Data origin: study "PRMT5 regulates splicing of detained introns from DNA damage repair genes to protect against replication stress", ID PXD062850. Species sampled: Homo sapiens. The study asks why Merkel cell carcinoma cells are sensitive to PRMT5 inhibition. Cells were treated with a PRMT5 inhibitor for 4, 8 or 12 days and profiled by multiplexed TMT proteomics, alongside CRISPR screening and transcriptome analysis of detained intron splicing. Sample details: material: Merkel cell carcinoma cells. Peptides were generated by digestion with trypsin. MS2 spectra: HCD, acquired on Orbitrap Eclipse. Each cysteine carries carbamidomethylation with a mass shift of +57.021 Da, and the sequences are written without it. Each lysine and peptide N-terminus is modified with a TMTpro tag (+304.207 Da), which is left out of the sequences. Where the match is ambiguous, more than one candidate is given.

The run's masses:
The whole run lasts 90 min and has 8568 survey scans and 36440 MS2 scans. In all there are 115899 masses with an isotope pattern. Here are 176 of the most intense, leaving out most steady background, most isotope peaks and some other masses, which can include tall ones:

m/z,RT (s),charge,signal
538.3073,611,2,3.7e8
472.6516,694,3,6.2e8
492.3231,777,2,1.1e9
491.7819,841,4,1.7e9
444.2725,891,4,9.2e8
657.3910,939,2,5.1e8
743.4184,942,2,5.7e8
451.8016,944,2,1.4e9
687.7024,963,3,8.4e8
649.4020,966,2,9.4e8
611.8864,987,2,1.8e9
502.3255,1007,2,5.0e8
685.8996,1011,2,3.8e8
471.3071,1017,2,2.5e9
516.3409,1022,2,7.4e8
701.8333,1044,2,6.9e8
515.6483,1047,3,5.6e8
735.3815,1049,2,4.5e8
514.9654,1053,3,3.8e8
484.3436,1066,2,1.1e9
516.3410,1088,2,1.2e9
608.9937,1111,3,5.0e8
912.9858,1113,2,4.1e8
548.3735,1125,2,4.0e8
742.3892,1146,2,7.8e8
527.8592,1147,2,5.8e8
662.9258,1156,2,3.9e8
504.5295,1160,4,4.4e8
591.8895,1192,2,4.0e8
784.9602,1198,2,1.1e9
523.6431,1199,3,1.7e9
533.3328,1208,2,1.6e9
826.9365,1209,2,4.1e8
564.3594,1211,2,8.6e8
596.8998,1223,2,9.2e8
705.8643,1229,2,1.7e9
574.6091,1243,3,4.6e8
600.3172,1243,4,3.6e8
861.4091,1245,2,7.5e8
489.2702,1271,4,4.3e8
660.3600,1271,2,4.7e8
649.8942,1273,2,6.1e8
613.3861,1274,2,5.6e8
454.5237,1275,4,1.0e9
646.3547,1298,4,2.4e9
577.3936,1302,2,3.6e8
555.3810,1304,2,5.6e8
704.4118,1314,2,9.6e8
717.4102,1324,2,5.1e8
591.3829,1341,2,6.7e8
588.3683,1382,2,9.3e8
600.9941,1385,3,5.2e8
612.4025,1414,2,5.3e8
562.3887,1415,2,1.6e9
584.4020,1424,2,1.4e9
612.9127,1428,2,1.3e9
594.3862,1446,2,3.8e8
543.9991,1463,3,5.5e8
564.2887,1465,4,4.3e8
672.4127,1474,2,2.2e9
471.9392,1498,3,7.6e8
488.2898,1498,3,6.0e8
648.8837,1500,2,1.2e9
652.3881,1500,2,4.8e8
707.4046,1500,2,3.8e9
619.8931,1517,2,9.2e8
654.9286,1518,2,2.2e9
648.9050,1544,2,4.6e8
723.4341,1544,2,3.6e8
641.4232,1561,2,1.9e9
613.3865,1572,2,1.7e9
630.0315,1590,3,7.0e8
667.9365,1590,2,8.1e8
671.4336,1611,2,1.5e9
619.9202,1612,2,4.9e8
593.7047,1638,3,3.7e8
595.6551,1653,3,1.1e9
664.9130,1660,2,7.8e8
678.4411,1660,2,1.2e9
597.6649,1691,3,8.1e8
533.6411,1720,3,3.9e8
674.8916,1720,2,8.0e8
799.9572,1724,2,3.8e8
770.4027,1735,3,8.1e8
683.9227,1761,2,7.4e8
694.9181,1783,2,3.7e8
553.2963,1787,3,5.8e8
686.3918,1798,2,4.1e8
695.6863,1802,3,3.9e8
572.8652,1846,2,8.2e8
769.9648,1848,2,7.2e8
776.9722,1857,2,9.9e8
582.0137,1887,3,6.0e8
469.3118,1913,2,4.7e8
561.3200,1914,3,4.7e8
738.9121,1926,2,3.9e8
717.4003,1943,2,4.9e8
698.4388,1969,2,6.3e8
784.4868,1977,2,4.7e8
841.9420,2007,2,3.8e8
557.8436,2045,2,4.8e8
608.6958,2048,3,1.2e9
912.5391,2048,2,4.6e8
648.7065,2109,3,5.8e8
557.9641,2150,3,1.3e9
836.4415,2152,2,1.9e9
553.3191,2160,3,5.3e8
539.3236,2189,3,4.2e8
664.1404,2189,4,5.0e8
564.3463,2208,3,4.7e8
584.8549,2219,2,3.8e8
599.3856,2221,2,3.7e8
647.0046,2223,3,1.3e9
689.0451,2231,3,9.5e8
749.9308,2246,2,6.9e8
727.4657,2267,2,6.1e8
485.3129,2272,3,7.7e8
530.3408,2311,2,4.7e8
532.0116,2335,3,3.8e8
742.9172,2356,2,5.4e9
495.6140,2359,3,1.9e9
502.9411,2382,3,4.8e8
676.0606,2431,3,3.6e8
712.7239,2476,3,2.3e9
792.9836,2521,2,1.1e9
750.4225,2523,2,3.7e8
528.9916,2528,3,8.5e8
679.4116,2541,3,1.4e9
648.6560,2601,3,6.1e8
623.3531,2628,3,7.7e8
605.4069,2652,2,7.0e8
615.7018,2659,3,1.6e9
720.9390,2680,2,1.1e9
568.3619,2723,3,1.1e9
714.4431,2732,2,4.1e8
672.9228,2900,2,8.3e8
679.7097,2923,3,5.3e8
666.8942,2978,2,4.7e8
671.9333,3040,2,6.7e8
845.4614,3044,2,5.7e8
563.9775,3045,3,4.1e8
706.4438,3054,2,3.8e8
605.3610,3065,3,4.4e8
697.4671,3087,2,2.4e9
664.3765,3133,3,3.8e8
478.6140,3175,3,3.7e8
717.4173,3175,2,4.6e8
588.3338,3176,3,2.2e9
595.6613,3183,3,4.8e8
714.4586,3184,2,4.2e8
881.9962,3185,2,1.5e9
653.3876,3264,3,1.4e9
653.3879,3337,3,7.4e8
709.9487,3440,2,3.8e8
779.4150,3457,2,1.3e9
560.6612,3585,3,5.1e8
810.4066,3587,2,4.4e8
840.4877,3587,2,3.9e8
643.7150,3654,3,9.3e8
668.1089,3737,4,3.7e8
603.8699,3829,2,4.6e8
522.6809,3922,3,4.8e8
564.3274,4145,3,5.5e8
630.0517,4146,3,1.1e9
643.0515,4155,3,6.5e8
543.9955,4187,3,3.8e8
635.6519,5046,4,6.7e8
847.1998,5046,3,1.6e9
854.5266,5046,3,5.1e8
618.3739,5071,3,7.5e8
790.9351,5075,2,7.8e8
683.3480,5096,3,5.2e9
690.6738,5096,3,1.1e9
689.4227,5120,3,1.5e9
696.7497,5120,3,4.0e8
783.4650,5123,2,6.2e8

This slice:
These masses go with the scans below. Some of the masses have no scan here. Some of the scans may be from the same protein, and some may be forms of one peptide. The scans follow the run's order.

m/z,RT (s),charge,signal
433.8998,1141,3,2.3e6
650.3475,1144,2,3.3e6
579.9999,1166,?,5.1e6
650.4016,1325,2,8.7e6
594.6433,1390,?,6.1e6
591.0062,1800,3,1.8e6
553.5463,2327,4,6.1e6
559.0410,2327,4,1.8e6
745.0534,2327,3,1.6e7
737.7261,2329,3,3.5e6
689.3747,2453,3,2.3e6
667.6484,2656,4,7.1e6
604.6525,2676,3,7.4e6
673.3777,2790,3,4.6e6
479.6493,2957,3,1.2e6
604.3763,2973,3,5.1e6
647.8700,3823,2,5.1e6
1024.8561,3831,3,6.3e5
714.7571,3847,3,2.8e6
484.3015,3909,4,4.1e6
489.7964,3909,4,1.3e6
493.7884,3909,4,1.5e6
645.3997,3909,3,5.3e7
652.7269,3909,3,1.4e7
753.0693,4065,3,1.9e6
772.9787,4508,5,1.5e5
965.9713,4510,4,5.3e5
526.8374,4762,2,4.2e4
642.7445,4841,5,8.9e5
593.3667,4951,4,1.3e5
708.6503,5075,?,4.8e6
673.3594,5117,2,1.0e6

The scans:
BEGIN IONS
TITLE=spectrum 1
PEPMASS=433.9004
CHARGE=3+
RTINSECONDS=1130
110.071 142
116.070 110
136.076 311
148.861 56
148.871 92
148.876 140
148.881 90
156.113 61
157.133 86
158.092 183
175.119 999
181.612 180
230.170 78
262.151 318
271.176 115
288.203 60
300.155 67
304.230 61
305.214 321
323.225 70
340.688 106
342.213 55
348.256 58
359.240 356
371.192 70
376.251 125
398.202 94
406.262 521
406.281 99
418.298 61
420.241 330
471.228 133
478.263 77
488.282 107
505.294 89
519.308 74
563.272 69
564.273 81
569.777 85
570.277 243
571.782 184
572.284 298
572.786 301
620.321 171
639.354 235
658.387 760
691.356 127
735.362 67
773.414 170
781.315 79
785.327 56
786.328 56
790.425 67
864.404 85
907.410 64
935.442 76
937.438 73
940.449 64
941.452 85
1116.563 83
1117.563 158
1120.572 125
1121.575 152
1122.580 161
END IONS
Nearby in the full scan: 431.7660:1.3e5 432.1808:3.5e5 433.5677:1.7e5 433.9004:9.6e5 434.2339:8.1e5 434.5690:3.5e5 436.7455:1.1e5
Ranked matches:
- AEDAVEAIR + a sodium ion in place of a proton (+21.982 Da) (site open) (90%)
From: RNA-binding protein 4 (RBM4, Q9BWF3) (or a close relative)
Ions assigned:
ion	m/z
y1	175.119
y2	288.203
y3	359.240
y6^2	340.688
y7^2	398.202
b1	376.251
b2	505.294
b3	620.321
b4	691.356
b5	790.425
b6	941.452
y1-NH3	158.092
y2-NH3	271.176
y3-NH3	342.213
y8-NH3	907.410
a1	348.256
intact tag	305.214

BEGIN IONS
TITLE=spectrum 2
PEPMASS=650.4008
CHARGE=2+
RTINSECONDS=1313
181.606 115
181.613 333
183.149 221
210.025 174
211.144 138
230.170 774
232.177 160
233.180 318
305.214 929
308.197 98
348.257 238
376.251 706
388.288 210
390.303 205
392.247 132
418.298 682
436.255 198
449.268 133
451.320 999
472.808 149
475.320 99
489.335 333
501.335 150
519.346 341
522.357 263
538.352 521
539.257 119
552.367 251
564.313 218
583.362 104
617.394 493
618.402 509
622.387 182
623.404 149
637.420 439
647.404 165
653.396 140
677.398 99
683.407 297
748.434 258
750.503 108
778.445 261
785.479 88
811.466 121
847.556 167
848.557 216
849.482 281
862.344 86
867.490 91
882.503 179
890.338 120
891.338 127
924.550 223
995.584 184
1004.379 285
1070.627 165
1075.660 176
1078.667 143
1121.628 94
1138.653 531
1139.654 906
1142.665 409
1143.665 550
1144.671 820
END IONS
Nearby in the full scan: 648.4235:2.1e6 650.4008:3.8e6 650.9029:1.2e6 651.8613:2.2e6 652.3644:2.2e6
Ranked matches:
- ITGAMAK (95%)
From: Intermembrane lipid transfer protein VPS13A (VPS13A, Q96RL7)
Ions assigned:
ion	m/z
y1	451.320
y2	522.357
y3	653.396
y6	882.503
b1	418.298
b2	519.346
b4	647.404
b5	778.445
b6	849.482
b2-H2O	501.335
a1	390.303
intact tag	305.214

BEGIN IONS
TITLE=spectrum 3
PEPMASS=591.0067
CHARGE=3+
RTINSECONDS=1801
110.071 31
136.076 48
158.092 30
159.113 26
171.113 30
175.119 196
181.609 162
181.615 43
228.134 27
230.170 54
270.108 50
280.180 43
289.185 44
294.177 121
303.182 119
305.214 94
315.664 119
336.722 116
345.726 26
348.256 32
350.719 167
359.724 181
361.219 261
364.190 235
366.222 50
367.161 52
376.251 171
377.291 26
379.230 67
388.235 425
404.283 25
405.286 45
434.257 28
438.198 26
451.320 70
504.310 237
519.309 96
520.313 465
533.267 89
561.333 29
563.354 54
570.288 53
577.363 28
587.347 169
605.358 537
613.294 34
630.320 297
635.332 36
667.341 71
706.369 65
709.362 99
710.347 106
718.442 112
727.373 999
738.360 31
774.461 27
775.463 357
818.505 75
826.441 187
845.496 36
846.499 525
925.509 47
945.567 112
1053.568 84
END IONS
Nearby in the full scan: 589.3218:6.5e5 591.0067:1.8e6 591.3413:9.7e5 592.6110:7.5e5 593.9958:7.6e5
Ranked matches:
- VEEIAASKCR (85%)
From: Large ribosomal subunit protein eL20 (RPL18A, Q02543)
Ions assigned:
ion	m/z
y1	175.119
y5	925.509
b1	404.283
b4	775.463
b5	846.499
y1-NH3	158.092
intact tag	305.214

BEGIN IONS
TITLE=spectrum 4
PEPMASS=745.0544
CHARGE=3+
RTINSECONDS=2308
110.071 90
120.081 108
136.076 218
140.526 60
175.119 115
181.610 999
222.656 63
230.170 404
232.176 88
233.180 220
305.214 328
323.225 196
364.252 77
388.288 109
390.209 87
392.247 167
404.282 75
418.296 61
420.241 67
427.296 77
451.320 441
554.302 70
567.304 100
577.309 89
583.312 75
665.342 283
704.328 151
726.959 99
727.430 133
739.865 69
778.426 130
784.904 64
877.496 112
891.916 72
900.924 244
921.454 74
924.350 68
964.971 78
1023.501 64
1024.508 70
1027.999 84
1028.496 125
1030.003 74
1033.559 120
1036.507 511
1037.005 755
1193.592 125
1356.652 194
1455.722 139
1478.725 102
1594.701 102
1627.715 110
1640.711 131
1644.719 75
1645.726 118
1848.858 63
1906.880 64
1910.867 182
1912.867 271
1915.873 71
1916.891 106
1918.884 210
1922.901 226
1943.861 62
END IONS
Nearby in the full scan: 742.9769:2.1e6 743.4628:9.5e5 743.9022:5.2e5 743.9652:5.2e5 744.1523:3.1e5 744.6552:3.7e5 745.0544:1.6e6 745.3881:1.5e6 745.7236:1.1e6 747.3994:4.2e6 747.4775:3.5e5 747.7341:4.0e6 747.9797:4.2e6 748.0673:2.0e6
Ranked matches:
- SSGEIVYCGQVFEK plus a sodium ion in place of a proton (+21.982 Da), site not determined (90%)
From: Large ribosomal subunit protein eL20 (RPL18A, Q02543)
Ions assigned:
ion	m/z
y1	451.320
y6	1033.559
y7	1193.592
y8	1356.652
y9	1455.722
y10^2	784.904
y13^2	921.454
b1	392.247
b4	665.342
b5	778.426
b6	877.496
a1	364.252
imm. F	120.081
imm. Y	136.076
intact tag	305.214

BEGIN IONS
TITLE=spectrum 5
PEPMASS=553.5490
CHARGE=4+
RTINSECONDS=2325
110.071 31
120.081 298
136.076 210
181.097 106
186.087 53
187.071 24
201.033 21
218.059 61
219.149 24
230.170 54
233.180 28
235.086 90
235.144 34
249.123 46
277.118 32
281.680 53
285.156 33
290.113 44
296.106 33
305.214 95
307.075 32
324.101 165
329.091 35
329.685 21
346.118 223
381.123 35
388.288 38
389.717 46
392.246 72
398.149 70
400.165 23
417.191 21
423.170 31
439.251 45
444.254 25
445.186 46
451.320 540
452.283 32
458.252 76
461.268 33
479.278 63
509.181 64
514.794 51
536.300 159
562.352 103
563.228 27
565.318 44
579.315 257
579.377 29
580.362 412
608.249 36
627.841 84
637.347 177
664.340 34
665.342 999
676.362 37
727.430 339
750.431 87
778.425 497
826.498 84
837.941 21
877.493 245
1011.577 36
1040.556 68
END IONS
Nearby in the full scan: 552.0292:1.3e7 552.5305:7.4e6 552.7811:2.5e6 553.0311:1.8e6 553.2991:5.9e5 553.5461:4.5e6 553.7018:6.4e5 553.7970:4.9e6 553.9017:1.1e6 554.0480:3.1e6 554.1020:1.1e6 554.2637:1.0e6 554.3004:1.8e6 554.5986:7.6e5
Relative to scan 4, this peptide measures about 21.97 Da lighter. Recurring here: that scan's b1, b4, b5, b6 and y1. Moved by the same mass: scan 4's y6 to 1011.577.
Ranked matches:
- SSGEIVYCGQVFEK (90%)
From: Large ribosomal subunit protein eL20 (RPL18A, Q02543)
Ions assigned:
ion	m/z
y1	451.320
y2	580.362
y3	727.430
y4	826.498
y6	1011.577
b1	392.246
b2	479.278
b3	536.300
b4	665.342
b5	778.425
b6	877.493
b7	1040.556
y2-H2O	562.352
y2-H2O^2	281.680
b2-H2O	461.268
a4	637.347
a5	750.431
GQ internal	186.087
GE internal	187.071
CG internal	218.059
FE-CO internal	249.123
FE internal	277.118
GQV internal	285.156
YC-CO internal	296.106
YC internal	324.101
CGQ internal	346.118
YCG internal	381.123
VYC internal	423.170
CGQV internal	445.186
YCGQ internal	509.181
imm. F	120.081
imm. Y	136.076
intact tag	305.214

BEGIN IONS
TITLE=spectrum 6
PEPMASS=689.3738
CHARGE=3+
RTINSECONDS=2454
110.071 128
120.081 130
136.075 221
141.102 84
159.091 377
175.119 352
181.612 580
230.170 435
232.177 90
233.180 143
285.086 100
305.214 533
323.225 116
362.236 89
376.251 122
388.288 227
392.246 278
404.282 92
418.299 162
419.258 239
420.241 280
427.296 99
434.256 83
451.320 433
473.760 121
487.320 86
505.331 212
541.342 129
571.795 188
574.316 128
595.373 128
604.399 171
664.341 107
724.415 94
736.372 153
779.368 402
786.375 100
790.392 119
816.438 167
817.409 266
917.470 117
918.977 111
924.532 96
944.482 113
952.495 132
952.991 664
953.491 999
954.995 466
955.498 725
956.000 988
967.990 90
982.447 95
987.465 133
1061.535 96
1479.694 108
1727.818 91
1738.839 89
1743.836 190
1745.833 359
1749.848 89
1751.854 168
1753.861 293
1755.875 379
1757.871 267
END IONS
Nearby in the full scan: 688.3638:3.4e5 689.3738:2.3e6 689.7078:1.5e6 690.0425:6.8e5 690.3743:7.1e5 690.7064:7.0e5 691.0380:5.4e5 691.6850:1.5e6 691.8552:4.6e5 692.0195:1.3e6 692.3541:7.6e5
Ranked matches:
- SIVCQIDTVEGSK + a sodium ion in place of a proton (+21.982 Da) (site open) (40%)
From: Intermembrane lipid transfer protein VPS13A (VPS13A, Q96RL7), if the peptide is right
Ions assigned:
ion	m/z
y1	451.320
y3	595.373
y4	724.415
y6	924.532
y7	1061.535
b1	392.246
b2	505.331
b3	604.399
b2-H2O	487.320
intact tag	305.214

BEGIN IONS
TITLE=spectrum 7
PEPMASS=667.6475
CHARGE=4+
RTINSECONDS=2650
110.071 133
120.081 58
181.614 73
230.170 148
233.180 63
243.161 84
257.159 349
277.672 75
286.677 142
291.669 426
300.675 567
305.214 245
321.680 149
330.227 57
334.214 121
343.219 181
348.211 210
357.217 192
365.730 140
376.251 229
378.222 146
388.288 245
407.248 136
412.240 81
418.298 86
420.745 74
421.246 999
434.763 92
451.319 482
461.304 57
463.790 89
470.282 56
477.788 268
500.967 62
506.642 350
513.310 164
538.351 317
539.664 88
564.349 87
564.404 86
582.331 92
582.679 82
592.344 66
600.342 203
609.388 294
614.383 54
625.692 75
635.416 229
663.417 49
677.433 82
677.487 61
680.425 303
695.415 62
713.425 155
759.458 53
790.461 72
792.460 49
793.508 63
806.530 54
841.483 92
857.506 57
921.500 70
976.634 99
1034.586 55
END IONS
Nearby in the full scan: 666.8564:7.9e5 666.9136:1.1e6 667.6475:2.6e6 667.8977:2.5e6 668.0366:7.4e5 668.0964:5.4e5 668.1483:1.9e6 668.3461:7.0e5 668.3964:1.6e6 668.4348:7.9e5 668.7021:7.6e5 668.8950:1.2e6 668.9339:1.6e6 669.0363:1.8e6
Ranked matches:
- AHSIQIMKVEEIAASK (99%)
From: Large ribosomal subunit protein eL20 (RPL18A, Q02543)
Ions assigned:
ion	m/z
y1	451.319
y2	538.351
y3	609.388
y4	680.425
y5	793.508
y10^2	857.506
b1	376.251
b2	513.310
b2^2	257.159
b3	600.342
b3^2	300.675
b4	713.425
b4^2	357.217
b5	841.483
b5^2	421.246
b6^2	477.788
b8^2	759.458
b8^3	506.642
b9^3	539.664
b10^3	582.679
b11^3	625.692
b3-H2O	582.331
b3-H2O^2	291.669
b4-H2O	695.415
b4-H2O^2	348.211
b5-H2O^2	412.240
MK internal	564.349
MKV internal	663.417
IMK internal	677.433
KVEE internal	790.461
MKVE internal	792.460
imm. H	110.071
intact tag	305.214

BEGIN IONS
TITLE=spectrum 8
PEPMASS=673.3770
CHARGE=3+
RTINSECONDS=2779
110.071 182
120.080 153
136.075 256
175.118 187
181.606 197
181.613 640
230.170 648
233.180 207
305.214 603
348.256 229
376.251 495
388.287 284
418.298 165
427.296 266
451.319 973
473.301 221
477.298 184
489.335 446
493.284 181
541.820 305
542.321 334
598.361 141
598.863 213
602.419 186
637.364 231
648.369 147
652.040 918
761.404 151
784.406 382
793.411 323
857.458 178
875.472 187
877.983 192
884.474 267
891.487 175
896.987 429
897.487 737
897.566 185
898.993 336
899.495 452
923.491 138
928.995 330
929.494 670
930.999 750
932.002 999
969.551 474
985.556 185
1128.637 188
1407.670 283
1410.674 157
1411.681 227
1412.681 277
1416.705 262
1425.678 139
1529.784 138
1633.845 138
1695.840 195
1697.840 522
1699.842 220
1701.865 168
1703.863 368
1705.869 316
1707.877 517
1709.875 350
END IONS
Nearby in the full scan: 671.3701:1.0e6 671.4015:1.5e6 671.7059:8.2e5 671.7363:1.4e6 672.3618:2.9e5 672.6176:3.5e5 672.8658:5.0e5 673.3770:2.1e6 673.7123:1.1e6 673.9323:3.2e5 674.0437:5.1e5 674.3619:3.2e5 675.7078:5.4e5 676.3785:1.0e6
Ranked matches: no peptide assigned

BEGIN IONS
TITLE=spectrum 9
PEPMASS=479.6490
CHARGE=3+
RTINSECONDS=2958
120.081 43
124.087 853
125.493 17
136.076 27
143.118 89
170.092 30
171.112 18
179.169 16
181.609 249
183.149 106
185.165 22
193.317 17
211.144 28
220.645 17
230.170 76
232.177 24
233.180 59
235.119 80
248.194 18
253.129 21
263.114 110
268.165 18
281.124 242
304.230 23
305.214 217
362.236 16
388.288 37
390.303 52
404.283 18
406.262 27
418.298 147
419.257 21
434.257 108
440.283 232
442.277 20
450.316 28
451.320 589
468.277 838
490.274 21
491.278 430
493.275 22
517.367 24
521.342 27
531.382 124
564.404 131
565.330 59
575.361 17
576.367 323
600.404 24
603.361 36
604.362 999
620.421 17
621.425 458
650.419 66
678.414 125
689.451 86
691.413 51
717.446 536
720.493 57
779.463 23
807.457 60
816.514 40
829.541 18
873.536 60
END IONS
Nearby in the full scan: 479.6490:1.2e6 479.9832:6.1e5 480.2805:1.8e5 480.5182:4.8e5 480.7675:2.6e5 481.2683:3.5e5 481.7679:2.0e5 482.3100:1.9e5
Ranked matches:
- EGLLVGLK (99%)
From: Intraflagellar transport protein 122 homolog (IFT122, Q9HBG6)
Ions assigned:
ion	m/z
y1	451.320
y2	564.404
y3	621.425
y4	720.493
b1	434.257
b2	491.278
b3	604.362
b4	717.446
b5	816.514
b6	873.536
a1	406.262
a3	576.367
a4	689.451
GL-CO internal	143.118
GL internal	171.112
intact tag	305.214

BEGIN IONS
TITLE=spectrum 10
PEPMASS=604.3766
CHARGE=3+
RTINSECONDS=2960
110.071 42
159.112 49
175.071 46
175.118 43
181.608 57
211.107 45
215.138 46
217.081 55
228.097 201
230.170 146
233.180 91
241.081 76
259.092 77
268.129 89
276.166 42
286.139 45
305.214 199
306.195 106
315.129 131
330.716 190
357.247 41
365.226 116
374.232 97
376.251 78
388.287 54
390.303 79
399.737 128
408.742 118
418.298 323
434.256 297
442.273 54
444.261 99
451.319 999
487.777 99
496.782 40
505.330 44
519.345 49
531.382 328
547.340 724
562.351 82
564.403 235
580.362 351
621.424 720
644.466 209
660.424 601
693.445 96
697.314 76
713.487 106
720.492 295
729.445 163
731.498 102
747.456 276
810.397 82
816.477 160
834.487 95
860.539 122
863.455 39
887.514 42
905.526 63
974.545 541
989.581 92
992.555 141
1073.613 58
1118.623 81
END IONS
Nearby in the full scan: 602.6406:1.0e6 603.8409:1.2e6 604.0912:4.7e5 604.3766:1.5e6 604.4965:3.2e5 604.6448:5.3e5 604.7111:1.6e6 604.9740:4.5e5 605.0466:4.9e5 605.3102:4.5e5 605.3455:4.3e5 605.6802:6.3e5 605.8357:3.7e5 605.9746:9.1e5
Ranked matches:
- EIISSASVVGLK (99%)
From: Cullin-associated NEDD8-dissociated protein 1 (CAND1, Q86VP6)
Ions assigned:
ion	m/z
y1	451.319
y2	564.403
y3	621.424
y4	720.492
b1	434.256
b2	547.340
b3	660.424
b4	747.456
b5	834.487
b6	905.526
b7	992.555
b4-H2O	729.445
b5-H2O	816.477
b6-H2O	887.514
b7-H2O	974.545
b8-H2O	1073.613
a2	519.345
SS internal	175.071
intact tag	305.214

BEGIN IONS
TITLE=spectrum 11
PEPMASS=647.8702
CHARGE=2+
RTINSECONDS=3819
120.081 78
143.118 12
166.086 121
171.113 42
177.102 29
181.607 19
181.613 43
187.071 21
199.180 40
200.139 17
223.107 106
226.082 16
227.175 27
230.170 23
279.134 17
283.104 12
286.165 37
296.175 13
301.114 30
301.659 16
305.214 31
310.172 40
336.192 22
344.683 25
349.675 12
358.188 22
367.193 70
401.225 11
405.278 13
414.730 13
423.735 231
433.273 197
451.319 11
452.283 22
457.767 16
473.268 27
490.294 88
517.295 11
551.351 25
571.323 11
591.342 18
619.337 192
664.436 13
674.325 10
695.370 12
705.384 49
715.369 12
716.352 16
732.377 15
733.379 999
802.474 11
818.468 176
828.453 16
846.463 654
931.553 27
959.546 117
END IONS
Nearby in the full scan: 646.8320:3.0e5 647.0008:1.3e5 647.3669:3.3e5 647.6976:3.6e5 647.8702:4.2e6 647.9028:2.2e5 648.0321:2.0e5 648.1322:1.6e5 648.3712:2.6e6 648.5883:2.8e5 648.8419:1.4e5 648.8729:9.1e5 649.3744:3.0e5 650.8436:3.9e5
Ranked matches:
- QGENLILGF (99%)
From: Tax1-binding protein 3 (TAX1BP3, O14907)
Ions assigned:
ion	m/z
y1	166.086
y2	223.107
y3	336.192
b1	433.273
b2	490.294
b3	619.337
b4	733.379
b5	846.463
b6	959.546
b2-NH3	473.268
b4-H2O	715.369
b4-NH3	716.352
b5-H2O	828.453
a1	405.278
a3	591.342
a4	705.384
a5	818.468
a6	931.553
LG-CO internal	143.118
LG internal	171.113
GE internal	187.071
LI-CO internal	199.180
LI internal	227.175
GEN-H2O internal	283.104
GEN internal	301.114
imm. F	120.081
intact tag	305.214

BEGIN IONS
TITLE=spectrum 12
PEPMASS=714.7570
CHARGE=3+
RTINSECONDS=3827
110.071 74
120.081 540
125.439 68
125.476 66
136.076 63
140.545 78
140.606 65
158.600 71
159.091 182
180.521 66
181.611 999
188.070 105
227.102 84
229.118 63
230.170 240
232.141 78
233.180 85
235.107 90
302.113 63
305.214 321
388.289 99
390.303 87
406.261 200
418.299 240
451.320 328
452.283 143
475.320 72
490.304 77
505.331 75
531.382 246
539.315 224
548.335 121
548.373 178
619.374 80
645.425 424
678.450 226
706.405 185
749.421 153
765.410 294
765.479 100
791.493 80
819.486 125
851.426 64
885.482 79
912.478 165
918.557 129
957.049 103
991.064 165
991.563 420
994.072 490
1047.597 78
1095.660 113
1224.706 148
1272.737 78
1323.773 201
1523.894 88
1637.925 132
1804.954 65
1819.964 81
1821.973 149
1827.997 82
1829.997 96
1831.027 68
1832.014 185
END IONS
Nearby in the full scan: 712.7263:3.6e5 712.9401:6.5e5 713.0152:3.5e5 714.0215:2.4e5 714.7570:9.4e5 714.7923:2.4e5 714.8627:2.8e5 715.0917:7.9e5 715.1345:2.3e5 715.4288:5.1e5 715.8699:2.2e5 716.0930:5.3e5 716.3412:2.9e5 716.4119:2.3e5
Ranked matches:
- TVNSIVEFFRPPK (99%)
From: Intermembrane lipid transfer protein VPS13A (VPS13A, Q96RL7)
Ions assigned:
ion	m/z
y1	451.320
y2	548.373
y3	645.425
y6	1095.660
y6^2	548.335
y7	1224.706
y8	1323.773
y10	1523.894
y11	1637.925
b1	406.261
b2	505.331
b3	619.374
b4	706.405
b5	819.486
b6	918.557
b7	1047.597
b10^2	749.421
a5	791.493
imm. F	120.081
intact tag	305.214

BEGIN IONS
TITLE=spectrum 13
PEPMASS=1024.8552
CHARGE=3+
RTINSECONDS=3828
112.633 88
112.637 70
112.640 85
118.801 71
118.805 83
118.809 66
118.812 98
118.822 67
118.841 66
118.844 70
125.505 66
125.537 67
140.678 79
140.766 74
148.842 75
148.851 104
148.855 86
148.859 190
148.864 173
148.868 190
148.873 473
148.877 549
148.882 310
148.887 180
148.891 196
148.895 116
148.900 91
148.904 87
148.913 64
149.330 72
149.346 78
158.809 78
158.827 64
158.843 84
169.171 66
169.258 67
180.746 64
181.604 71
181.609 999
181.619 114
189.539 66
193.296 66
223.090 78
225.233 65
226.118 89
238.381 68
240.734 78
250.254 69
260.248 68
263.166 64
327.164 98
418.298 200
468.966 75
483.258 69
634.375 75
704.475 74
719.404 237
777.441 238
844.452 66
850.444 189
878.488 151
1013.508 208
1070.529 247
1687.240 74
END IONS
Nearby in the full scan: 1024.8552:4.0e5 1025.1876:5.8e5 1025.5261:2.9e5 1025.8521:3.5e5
Ranked matches:
- IWDMYGPQTQLEEDAITPNDK (90%)
From: Probable tRNA (uracil-O(2)-)-methyltransferase (TRMT44, Q8IYL2)
Ions assigned:
ion	m/z
y4	777.441
y5	878.488
b1	418.298
b3	719.404
b4	850.444
b5	1013.508
b6	1070.529

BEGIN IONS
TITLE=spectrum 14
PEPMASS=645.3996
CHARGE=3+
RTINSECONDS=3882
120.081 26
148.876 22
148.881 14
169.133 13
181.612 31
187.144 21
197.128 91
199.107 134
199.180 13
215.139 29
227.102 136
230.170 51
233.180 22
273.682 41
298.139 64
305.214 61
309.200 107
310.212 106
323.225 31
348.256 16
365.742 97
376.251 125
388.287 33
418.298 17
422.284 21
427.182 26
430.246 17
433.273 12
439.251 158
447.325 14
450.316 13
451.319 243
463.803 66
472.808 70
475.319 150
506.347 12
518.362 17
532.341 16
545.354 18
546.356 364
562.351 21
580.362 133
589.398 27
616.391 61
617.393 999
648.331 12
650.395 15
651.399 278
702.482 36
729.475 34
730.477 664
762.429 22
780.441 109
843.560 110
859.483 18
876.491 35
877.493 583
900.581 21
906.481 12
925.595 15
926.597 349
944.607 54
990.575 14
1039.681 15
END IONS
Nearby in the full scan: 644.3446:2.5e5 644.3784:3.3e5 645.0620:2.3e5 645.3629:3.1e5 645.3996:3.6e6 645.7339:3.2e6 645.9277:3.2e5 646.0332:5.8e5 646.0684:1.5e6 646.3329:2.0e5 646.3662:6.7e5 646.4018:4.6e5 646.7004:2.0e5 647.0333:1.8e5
Ranked matches:
- AVAALLTIPEAEK (99%)
From: Cullin-associated NEDD8-dissociated protein 1 (CAND1, Q86VP6)
Ions assigned:
ion	m/z
y1	451.319
y2	580.362
y3	651.399
y4	780.441
y5	877.493
y5^2	439.251
y6	990.575
b1	376.251
b2	475.319
b3	546.356
b4	617.393
b5	730.477
b6	843.560
b7	944.607
y2-H2O	562.351
y4-H2O	762.429
y5-H2O	859.483
y5-H2O^2	430.246
y9-H2O^2	650.395
b7-H2O	926.597
b8-H2O	1039.681
a1	348.256
a2	447.325
a3	518.362
a4	589.398
a5	702.482
LT-CO internal	187.144
LT-H2O internal	197.128
PE-CO internal	199.107
LT internal	215.139
PE internal	227.102
PEA internal	298.139
PEAE internal	427.182
intact tag	305.214

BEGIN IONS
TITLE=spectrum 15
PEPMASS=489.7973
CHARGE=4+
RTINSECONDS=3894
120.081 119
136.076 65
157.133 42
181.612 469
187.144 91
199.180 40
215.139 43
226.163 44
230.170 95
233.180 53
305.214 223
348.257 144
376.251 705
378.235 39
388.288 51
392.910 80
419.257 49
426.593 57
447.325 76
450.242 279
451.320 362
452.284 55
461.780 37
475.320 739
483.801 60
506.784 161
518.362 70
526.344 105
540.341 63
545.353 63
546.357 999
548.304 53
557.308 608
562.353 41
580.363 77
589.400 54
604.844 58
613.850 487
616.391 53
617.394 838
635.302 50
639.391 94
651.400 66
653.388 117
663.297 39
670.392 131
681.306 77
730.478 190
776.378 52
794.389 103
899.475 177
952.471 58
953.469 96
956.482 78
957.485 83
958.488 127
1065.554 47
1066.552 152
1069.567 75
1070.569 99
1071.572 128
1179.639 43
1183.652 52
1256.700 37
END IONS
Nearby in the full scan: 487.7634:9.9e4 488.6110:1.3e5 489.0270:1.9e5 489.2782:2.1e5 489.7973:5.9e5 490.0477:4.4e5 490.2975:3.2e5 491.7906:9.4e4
Relative to scan 14, this peptide measures about 21.98 Da heavier. Recurring here: that scan's b1, b2, b3, b4, b5, y1, y2 and y3. Moved by the same mass, divided by the ion's charge: that scan's y5 to 899.475, y5^2 to 450.242.
Ranked matches:
- AVAALLTIPEAEK plus a sodium ion in place of a proton (+21.982 Da), site not determined (90%)
From: Cullin-associated NEDD8-dissociated protein 1 (CAND1, Q86VP6)
Ions assigned:
ion	m/z
y1	451.320
y1^2	226.163
y2	580.363
y3	651.400
y5	899.475
y5^2	450.242
y6^2	506.784
y7^2	557.308
y8^2	613.850
y9^2	670.392
b1	376.251
b2	475.320
b3	546.357
b4	617.394
b5	730.478
y2-H2O	562.353
y7-H2O^2	548.304
y8-H2O^2	604.844
a1	348.257
a2	447.325
a3	518.362
a4	589.400
LT-CO internal	187.144
LT internal	215.139
intact tag	305.214

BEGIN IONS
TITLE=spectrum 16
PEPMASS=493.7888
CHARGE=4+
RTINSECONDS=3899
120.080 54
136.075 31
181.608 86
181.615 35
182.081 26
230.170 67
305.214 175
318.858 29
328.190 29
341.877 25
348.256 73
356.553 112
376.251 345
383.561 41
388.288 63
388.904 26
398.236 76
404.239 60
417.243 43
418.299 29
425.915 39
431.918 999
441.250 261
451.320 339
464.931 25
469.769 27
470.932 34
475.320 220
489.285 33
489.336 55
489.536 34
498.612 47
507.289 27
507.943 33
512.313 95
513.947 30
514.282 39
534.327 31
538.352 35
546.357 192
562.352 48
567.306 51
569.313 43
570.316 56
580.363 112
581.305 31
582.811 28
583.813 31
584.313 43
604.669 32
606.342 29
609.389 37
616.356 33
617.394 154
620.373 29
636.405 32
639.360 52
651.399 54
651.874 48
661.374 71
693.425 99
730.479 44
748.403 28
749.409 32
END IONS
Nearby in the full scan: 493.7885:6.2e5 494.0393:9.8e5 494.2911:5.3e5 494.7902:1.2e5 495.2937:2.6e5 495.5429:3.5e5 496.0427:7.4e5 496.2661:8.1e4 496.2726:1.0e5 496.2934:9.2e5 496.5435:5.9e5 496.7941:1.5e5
Relative to scan 14, this peptide measures about 37.95 Da heavier. Recurring here: scan 14's b1, b2, b3, b4, b5, y1, y2 and y3.
Ranked matches:
- AVAALLTIPEAEK + a calcium ion in place of two protons (+37.947 Da) (site open) (90%)
From: Cullin-associated NEDD8-dissociated protein 1 (CAND1, Q86VP6)
Ions assigned:
ion	m/z
y1	451.320
y2	580.363
y3	651.399
y11^2	749.409
b1	376.251
b2	475.320
b3	546.357
b4	617.394
b5	730.479
y2-H2O	562.352
a1	348.256
prec-H2O^4	489.285
prec-NH3^4	489.536
intact tag	305.214

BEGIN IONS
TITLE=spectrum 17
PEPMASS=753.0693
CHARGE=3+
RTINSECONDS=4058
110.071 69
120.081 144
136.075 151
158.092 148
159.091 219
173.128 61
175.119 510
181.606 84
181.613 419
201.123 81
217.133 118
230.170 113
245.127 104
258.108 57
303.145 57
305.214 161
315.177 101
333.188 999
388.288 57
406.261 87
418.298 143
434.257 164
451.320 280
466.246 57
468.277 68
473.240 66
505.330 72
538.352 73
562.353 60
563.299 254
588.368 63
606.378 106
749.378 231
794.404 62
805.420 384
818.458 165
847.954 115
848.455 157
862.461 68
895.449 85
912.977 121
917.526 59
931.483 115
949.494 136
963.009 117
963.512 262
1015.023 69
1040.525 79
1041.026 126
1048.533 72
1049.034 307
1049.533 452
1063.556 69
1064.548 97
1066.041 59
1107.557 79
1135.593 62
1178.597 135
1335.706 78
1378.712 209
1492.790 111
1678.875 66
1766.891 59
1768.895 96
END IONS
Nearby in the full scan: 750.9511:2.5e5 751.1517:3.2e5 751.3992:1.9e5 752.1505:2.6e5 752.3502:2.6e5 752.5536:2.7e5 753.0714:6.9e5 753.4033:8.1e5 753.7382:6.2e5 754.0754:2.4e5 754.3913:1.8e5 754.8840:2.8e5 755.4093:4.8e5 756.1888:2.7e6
Ranked matches:
- EEWISLAYRPFLDASR (99%)
From: Alpha-1,2-mannosyltransferase ALG9 (ALG9, Q9H6U8)
Ions assigned:
ion	m/z
y1	175.119
y3	333.188
y7	805.420
y14^2	847.954
b1	434.257
b2	563.299
b3	749.378
b4	862.461
b5	949.494
b13^2	963.009
y1-NH3	158.092
y2-NH3	245.127
y3-H2O	315.177
y9-NH3	1107.557
y10-NH3	1178.597
y12-NH3	1378.712
b5-H2O	931.483
b11-H2O	1678.875
a1	406.261
IS-CO internal	173.128
IS internal	201.123
PFLD internal	473.240
imm. F	120.081
imm. Y	136.075
imm. W	159.091
intact tag	305.214
y14^2 13C	848.455
b13^2 13C	963.512

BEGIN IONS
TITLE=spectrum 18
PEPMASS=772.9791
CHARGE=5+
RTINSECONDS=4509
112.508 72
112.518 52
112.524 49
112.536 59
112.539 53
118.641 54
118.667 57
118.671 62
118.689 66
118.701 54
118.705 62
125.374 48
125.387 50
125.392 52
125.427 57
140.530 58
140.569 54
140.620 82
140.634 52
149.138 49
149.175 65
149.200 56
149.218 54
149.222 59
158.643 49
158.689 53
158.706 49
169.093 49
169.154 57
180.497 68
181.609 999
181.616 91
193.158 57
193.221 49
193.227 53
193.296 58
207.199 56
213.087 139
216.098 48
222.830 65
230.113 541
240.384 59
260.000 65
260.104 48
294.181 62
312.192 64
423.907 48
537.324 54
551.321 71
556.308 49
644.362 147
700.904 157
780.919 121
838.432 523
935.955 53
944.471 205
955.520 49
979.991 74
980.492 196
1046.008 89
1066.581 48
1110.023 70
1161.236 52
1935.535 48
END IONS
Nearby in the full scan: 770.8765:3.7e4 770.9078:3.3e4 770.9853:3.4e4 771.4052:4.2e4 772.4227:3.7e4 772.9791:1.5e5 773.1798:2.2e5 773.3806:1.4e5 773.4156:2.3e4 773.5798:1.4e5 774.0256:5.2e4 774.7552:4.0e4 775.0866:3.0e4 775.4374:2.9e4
Ranked matches:
- QTRPVQSWLCDPDAMEQGETPLTMLQSQVPN (90%)
From: Cullin-associated NEDD8-dissociated protein 1 (CAND1, Q86VP6)
Ions assigned:
ion	m/z
y2	230.113
b7^2	551.321
b8^2	644.362
b9^2	700.904
b10^2	780.919
b11^2	838.432
b13^2	944.471
b14^2	979.991
b16^2	1110.023
y2-NH3	213.087
b13-NH3^2	935.955
TPL-H2O internal	294.181
TPL internal	312.192

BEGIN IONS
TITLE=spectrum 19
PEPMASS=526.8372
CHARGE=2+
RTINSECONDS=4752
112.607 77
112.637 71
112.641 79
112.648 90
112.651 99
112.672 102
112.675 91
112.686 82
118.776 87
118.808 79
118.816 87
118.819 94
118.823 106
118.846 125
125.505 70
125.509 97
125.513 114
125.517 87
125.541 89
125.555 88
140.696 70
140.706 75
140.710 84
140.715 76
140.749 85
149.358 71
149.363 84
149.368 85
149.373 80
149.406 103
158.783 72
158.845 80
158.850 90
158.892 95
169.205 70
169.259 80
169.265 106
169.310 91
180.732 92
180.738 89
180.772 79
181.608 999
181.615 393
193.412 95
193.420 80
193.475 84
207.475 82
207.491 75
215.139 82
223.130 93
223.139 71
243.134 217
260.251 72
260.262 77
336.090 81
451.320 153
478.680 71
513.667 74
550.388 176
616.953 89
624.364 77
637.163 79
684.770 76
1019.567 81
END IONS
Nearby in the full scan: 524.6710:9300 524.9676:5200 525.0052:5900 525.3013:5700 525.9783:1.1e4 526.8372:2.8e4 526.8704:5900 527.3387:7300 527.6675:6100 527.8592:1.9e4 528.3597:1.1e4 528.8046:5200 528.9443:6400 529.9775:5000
Ranked matches: no confident match

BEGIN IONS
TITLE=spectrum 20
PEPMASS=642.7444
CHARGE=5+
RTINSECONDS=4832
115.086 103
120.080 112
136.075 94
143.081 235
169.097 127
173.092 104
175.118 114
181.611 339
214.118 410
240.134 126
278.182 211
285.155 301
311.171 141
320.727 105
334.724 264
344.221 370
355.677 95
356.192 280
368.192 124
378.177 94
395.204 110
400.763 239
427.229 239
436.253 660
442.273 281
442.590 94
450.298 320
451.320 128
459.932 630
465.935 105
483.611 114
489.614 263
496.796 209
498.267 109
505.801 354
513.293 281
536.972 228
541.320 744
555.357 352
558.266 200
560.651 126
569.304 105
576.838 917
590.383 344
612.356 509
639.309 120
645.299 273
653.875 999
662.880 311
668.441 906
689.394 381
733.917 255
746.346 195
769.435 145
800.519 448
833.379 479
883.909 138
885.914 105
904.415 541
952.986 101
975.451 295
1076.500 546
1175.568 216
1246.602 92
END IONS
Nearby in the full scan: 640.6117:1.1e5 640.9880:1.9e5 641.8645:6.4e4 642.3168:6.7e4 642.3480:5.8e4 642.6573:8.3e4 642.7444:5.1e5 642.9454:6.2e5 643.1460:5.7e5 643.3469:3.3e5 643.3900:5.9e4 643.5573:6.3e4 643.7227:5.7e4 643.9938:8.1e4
Ranked matches:
- HLLPTSGAAATAAAAAAAAAAVTAASTSYYGR (99%)
From: RNA-binding protein 4 (RBM4, Q9BWF3)
Ions assigned:
ion	m/z
y1	175.118
y3	395.204
y4	558.266
y5	645.299
y6	746.346
y7	833.379
y8	904.415
y9	975.451
y10	1076.500
y11	1175.568
y12	1246.602
b1	442.273
b2	555.357
b2^2	278.182
b3	668.441
b3^2	334.724
b7^2	505.801
b8^2	541.320
b9^2	576.838
b10^2	612.356
b11^2	662.880
b13^2	733.917
b14^2	769.435
y3-NH3	378.177
b7-H2O^2	496.796
b11-H2O^2	653.875
b12-H2O^2	689.394
AA-CO internal	115.086
AA internal	143.081
AT internal	173.092
AAA internal	214.118
AAAA internal	285.155
imm. Y	136.075

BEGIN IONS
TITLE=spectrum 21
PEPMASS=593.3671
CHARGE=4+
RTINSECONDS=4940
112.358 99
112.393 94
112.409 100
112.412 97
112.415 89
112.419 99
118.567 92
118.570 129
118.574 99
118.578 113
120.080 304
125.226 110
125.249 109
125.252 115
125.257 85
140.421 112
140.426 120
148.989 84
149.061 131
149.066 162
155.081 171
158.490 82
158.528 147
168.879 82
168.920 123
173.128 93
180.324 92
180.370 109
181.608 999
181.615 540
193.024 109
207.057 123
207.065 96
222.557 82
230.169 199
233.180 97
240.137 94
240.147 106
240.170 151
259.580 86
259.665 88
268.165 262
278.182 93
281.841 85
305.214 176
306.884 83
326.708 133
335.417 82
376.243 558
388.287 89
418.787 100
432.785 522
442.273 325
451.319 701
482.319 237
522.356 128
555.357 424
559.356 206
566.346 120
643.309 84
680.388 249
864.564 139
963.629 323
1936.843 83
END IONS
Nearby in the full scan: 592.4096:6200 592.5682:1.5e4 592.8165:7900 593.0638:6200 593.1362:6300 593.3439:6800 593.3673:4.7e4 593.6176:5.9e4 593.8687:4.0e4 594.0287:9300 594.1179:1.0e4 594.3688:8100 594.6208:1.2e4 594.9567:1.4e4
Ranked matches:
- HIPVLVPGIIFSLNDK (99%)
From: Cullin-associated NEDD8-dissociated protein 1 (CAND1, Q86VP6)
Ions assigned:
ion	m/z
y1	451.319
y2	566.346
y3	680.388
b1	442.273
b2	555.357
b2^2	278.182
b3^2	326.708
b4^2	376.243
b5	864.564
b5^2	432.785
b6	963.629
b6^2	482.319
b8^2	559.356
PGI internal	268.165
imm. F	120.080
intact tag	305.214

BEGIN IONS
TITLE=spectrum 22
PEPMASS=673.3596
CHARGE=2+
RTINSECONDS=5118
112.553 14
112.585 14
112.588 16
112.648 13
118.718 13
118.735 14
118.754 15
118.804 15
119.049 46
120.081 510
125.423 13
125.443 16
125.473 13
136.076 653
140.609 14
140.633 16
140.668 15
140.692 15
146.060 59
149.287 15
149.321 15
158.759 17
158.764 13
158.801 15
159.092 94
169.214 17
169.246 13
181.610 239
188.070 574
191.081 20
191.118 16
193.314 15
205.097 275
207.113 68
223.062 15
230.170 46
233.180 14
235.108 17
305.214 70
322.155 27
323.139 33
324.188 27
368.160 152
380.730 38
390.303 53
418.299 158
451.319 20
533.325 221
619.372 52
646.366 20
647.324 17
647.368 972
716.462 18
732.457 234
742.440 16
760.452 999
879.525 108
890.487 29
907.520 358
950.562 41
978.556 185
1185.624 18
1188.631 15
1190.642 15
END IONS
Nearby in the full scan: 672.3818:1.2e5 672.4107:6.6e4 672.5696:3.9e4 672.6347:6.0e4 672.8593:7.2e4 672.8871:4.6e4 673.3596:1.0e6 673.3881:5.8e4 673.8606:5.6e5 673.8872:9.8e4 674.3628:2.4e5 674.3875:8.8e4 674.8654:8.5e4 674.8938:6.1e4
Ranked matches:
- LDNLFAYW (99%)
From: Intermembrane lipid transfer protein VPS13A (VPS13A, Q96RL7)
Ions assigned:
ion	m/z
y1	205.097
y2	368.160
b1	418.299
b2	533.325
b3	647.368
b4	760.452
b5	907.520
b6	978.556
b4-H2O	742.440
b5-NH3	890.487
a1	390.303
a3	619.372
a4	732.457
a5	879.525
a6	950.562
AY-CO internal	207.113
AY internal	235.108
imm. F	120.081
imm. Y	136.076
imm. W	159.092
intact tag	305.214

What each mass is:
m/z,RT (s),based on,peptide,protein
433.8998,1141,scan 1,"AEDAVEAIR plus a sodium ion in place of a proton (+21.982 Da), site not determined",RBM4 (or a close relative)
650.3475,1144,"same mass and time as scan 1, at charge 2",AEDAVEAIR with a sodium ion in place of a proton (+21.982 Da) (unlocalised),RBM4 (or a close relative)
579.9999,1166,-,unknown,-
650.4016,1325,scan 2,ITGAMAK,VPS13A
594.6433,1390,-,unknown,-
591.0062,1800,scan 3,VEEIAASKCR,RPL18A
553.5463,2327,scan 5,SSGEIVYCGQVFEK,RPL18A
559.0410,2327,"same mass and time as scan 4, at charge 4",SSGEIVYCGQVFEK with a sodium ion in place of a proton (+21.982 Da); the site is not settled,RPL18A
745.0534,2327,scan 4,"SSGEIVYCGQVFEK and a sodium ion in place of a proton (+21.982 Da), position not fixed by the fragments",RPL18A
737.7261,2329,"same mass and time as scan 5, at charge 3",SSGEIVYCGQVFEK,RPL18A
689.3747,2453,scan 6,"SIVCQIDTVEGSK and a sodium ion in place of a proton (+21.982 Da), position not fixed by the fragments (only a guess)","VPS13A, if the peptide is right"
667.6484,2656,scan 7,AHSIQIMKVEEIAASK,RPL18A
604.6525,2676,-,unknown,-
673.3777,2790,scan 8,unknown,-
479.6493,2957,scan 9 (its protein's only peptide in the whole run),EGLLVGLK,IFT122 (rests on one peptide)
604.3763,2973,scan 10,EIISSASVVGLK,CAND1
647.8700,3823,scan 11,QGENLILGF,TAX1BP3
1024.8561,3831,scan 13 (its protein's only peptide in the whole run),IWDMYGPQTQLEEDAITPNDK,TRMT44 (rests on one peptide)
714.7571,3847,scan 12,TVNSIVEFFRPPK,VPS13A
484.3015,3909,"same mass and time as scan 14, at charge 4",AVAALLTIPEAEK,CAND1
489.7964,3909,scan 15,AVAALLTIPEAEK with a sodium ion in place of a proton (+21.982 Da) (unlocalised),CAND1
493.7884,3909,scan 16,"AVAALLTIPEAEK plus a calcium ion in place of two protons (+37.947 Da), site not determined",CAND1
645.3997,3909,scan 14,AVAALLTIPEAEK,CAND1
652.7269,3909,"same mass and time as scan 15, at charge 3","AVAALLTIPEAEK and a sodium ion in place of a proton (+21.982 Da), position not fixed by the fragments",CAND1
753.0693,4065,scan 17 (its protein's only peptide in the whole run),EEWISLAYRPFLDASR,ALG9 (rests on one peptide)
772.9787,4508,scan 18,QTRPVQSWLCDPDAMEQGETPLTMLQSQVPN,CAND1
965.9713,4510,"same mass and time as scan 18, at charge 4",QTRPVQSWLCDPDAMEQGETPLTMLQSQVPN,CAND1
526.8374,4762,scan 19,unknown,-
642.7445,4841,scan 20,HLLPTSGAAATAAAAAAAAAAVTAASTSYYGR,RBM4
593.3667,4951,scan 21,HIPVLVPGIIFSLNDK,CAND1
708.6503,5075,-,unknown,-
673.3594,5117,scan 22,LDNLFAYW,VPS13A

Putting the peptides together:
- Scans 1 and 20: 2 peptides of RNA-binding protein 4 (RBM4, Q9BWF3). These scans cover residues 121-129 and 275-306 of its 364 residues. 1 of the peptides could also come from a close relative.
- Scans 2, 12 and 22: 3 peptides of Intermembrane lipid transfer protein VPS13A (VPS13A, Q96RL7). These scans cover residues 209-216, 597-609 and 2924-2930 of its 3174 residues. Scan 6 may belong here too.
- Scans 3, 4, 5 and 7: 3 peptides of Large ribosomal subunit protein eL20 (RPL18A, Q02543). These scans cover residues 57-70 and 121-138 of its 176 residues.
- Scans 10, 14, 15, 16, 18 and 21: 4 peptides of Cullin-associated NEDD8-dissociated protein 1 (CAND1, Q86VP6). These scans cover residues 404-434, 472-487, 915-926 and 1179-1191 of its 1230 residues.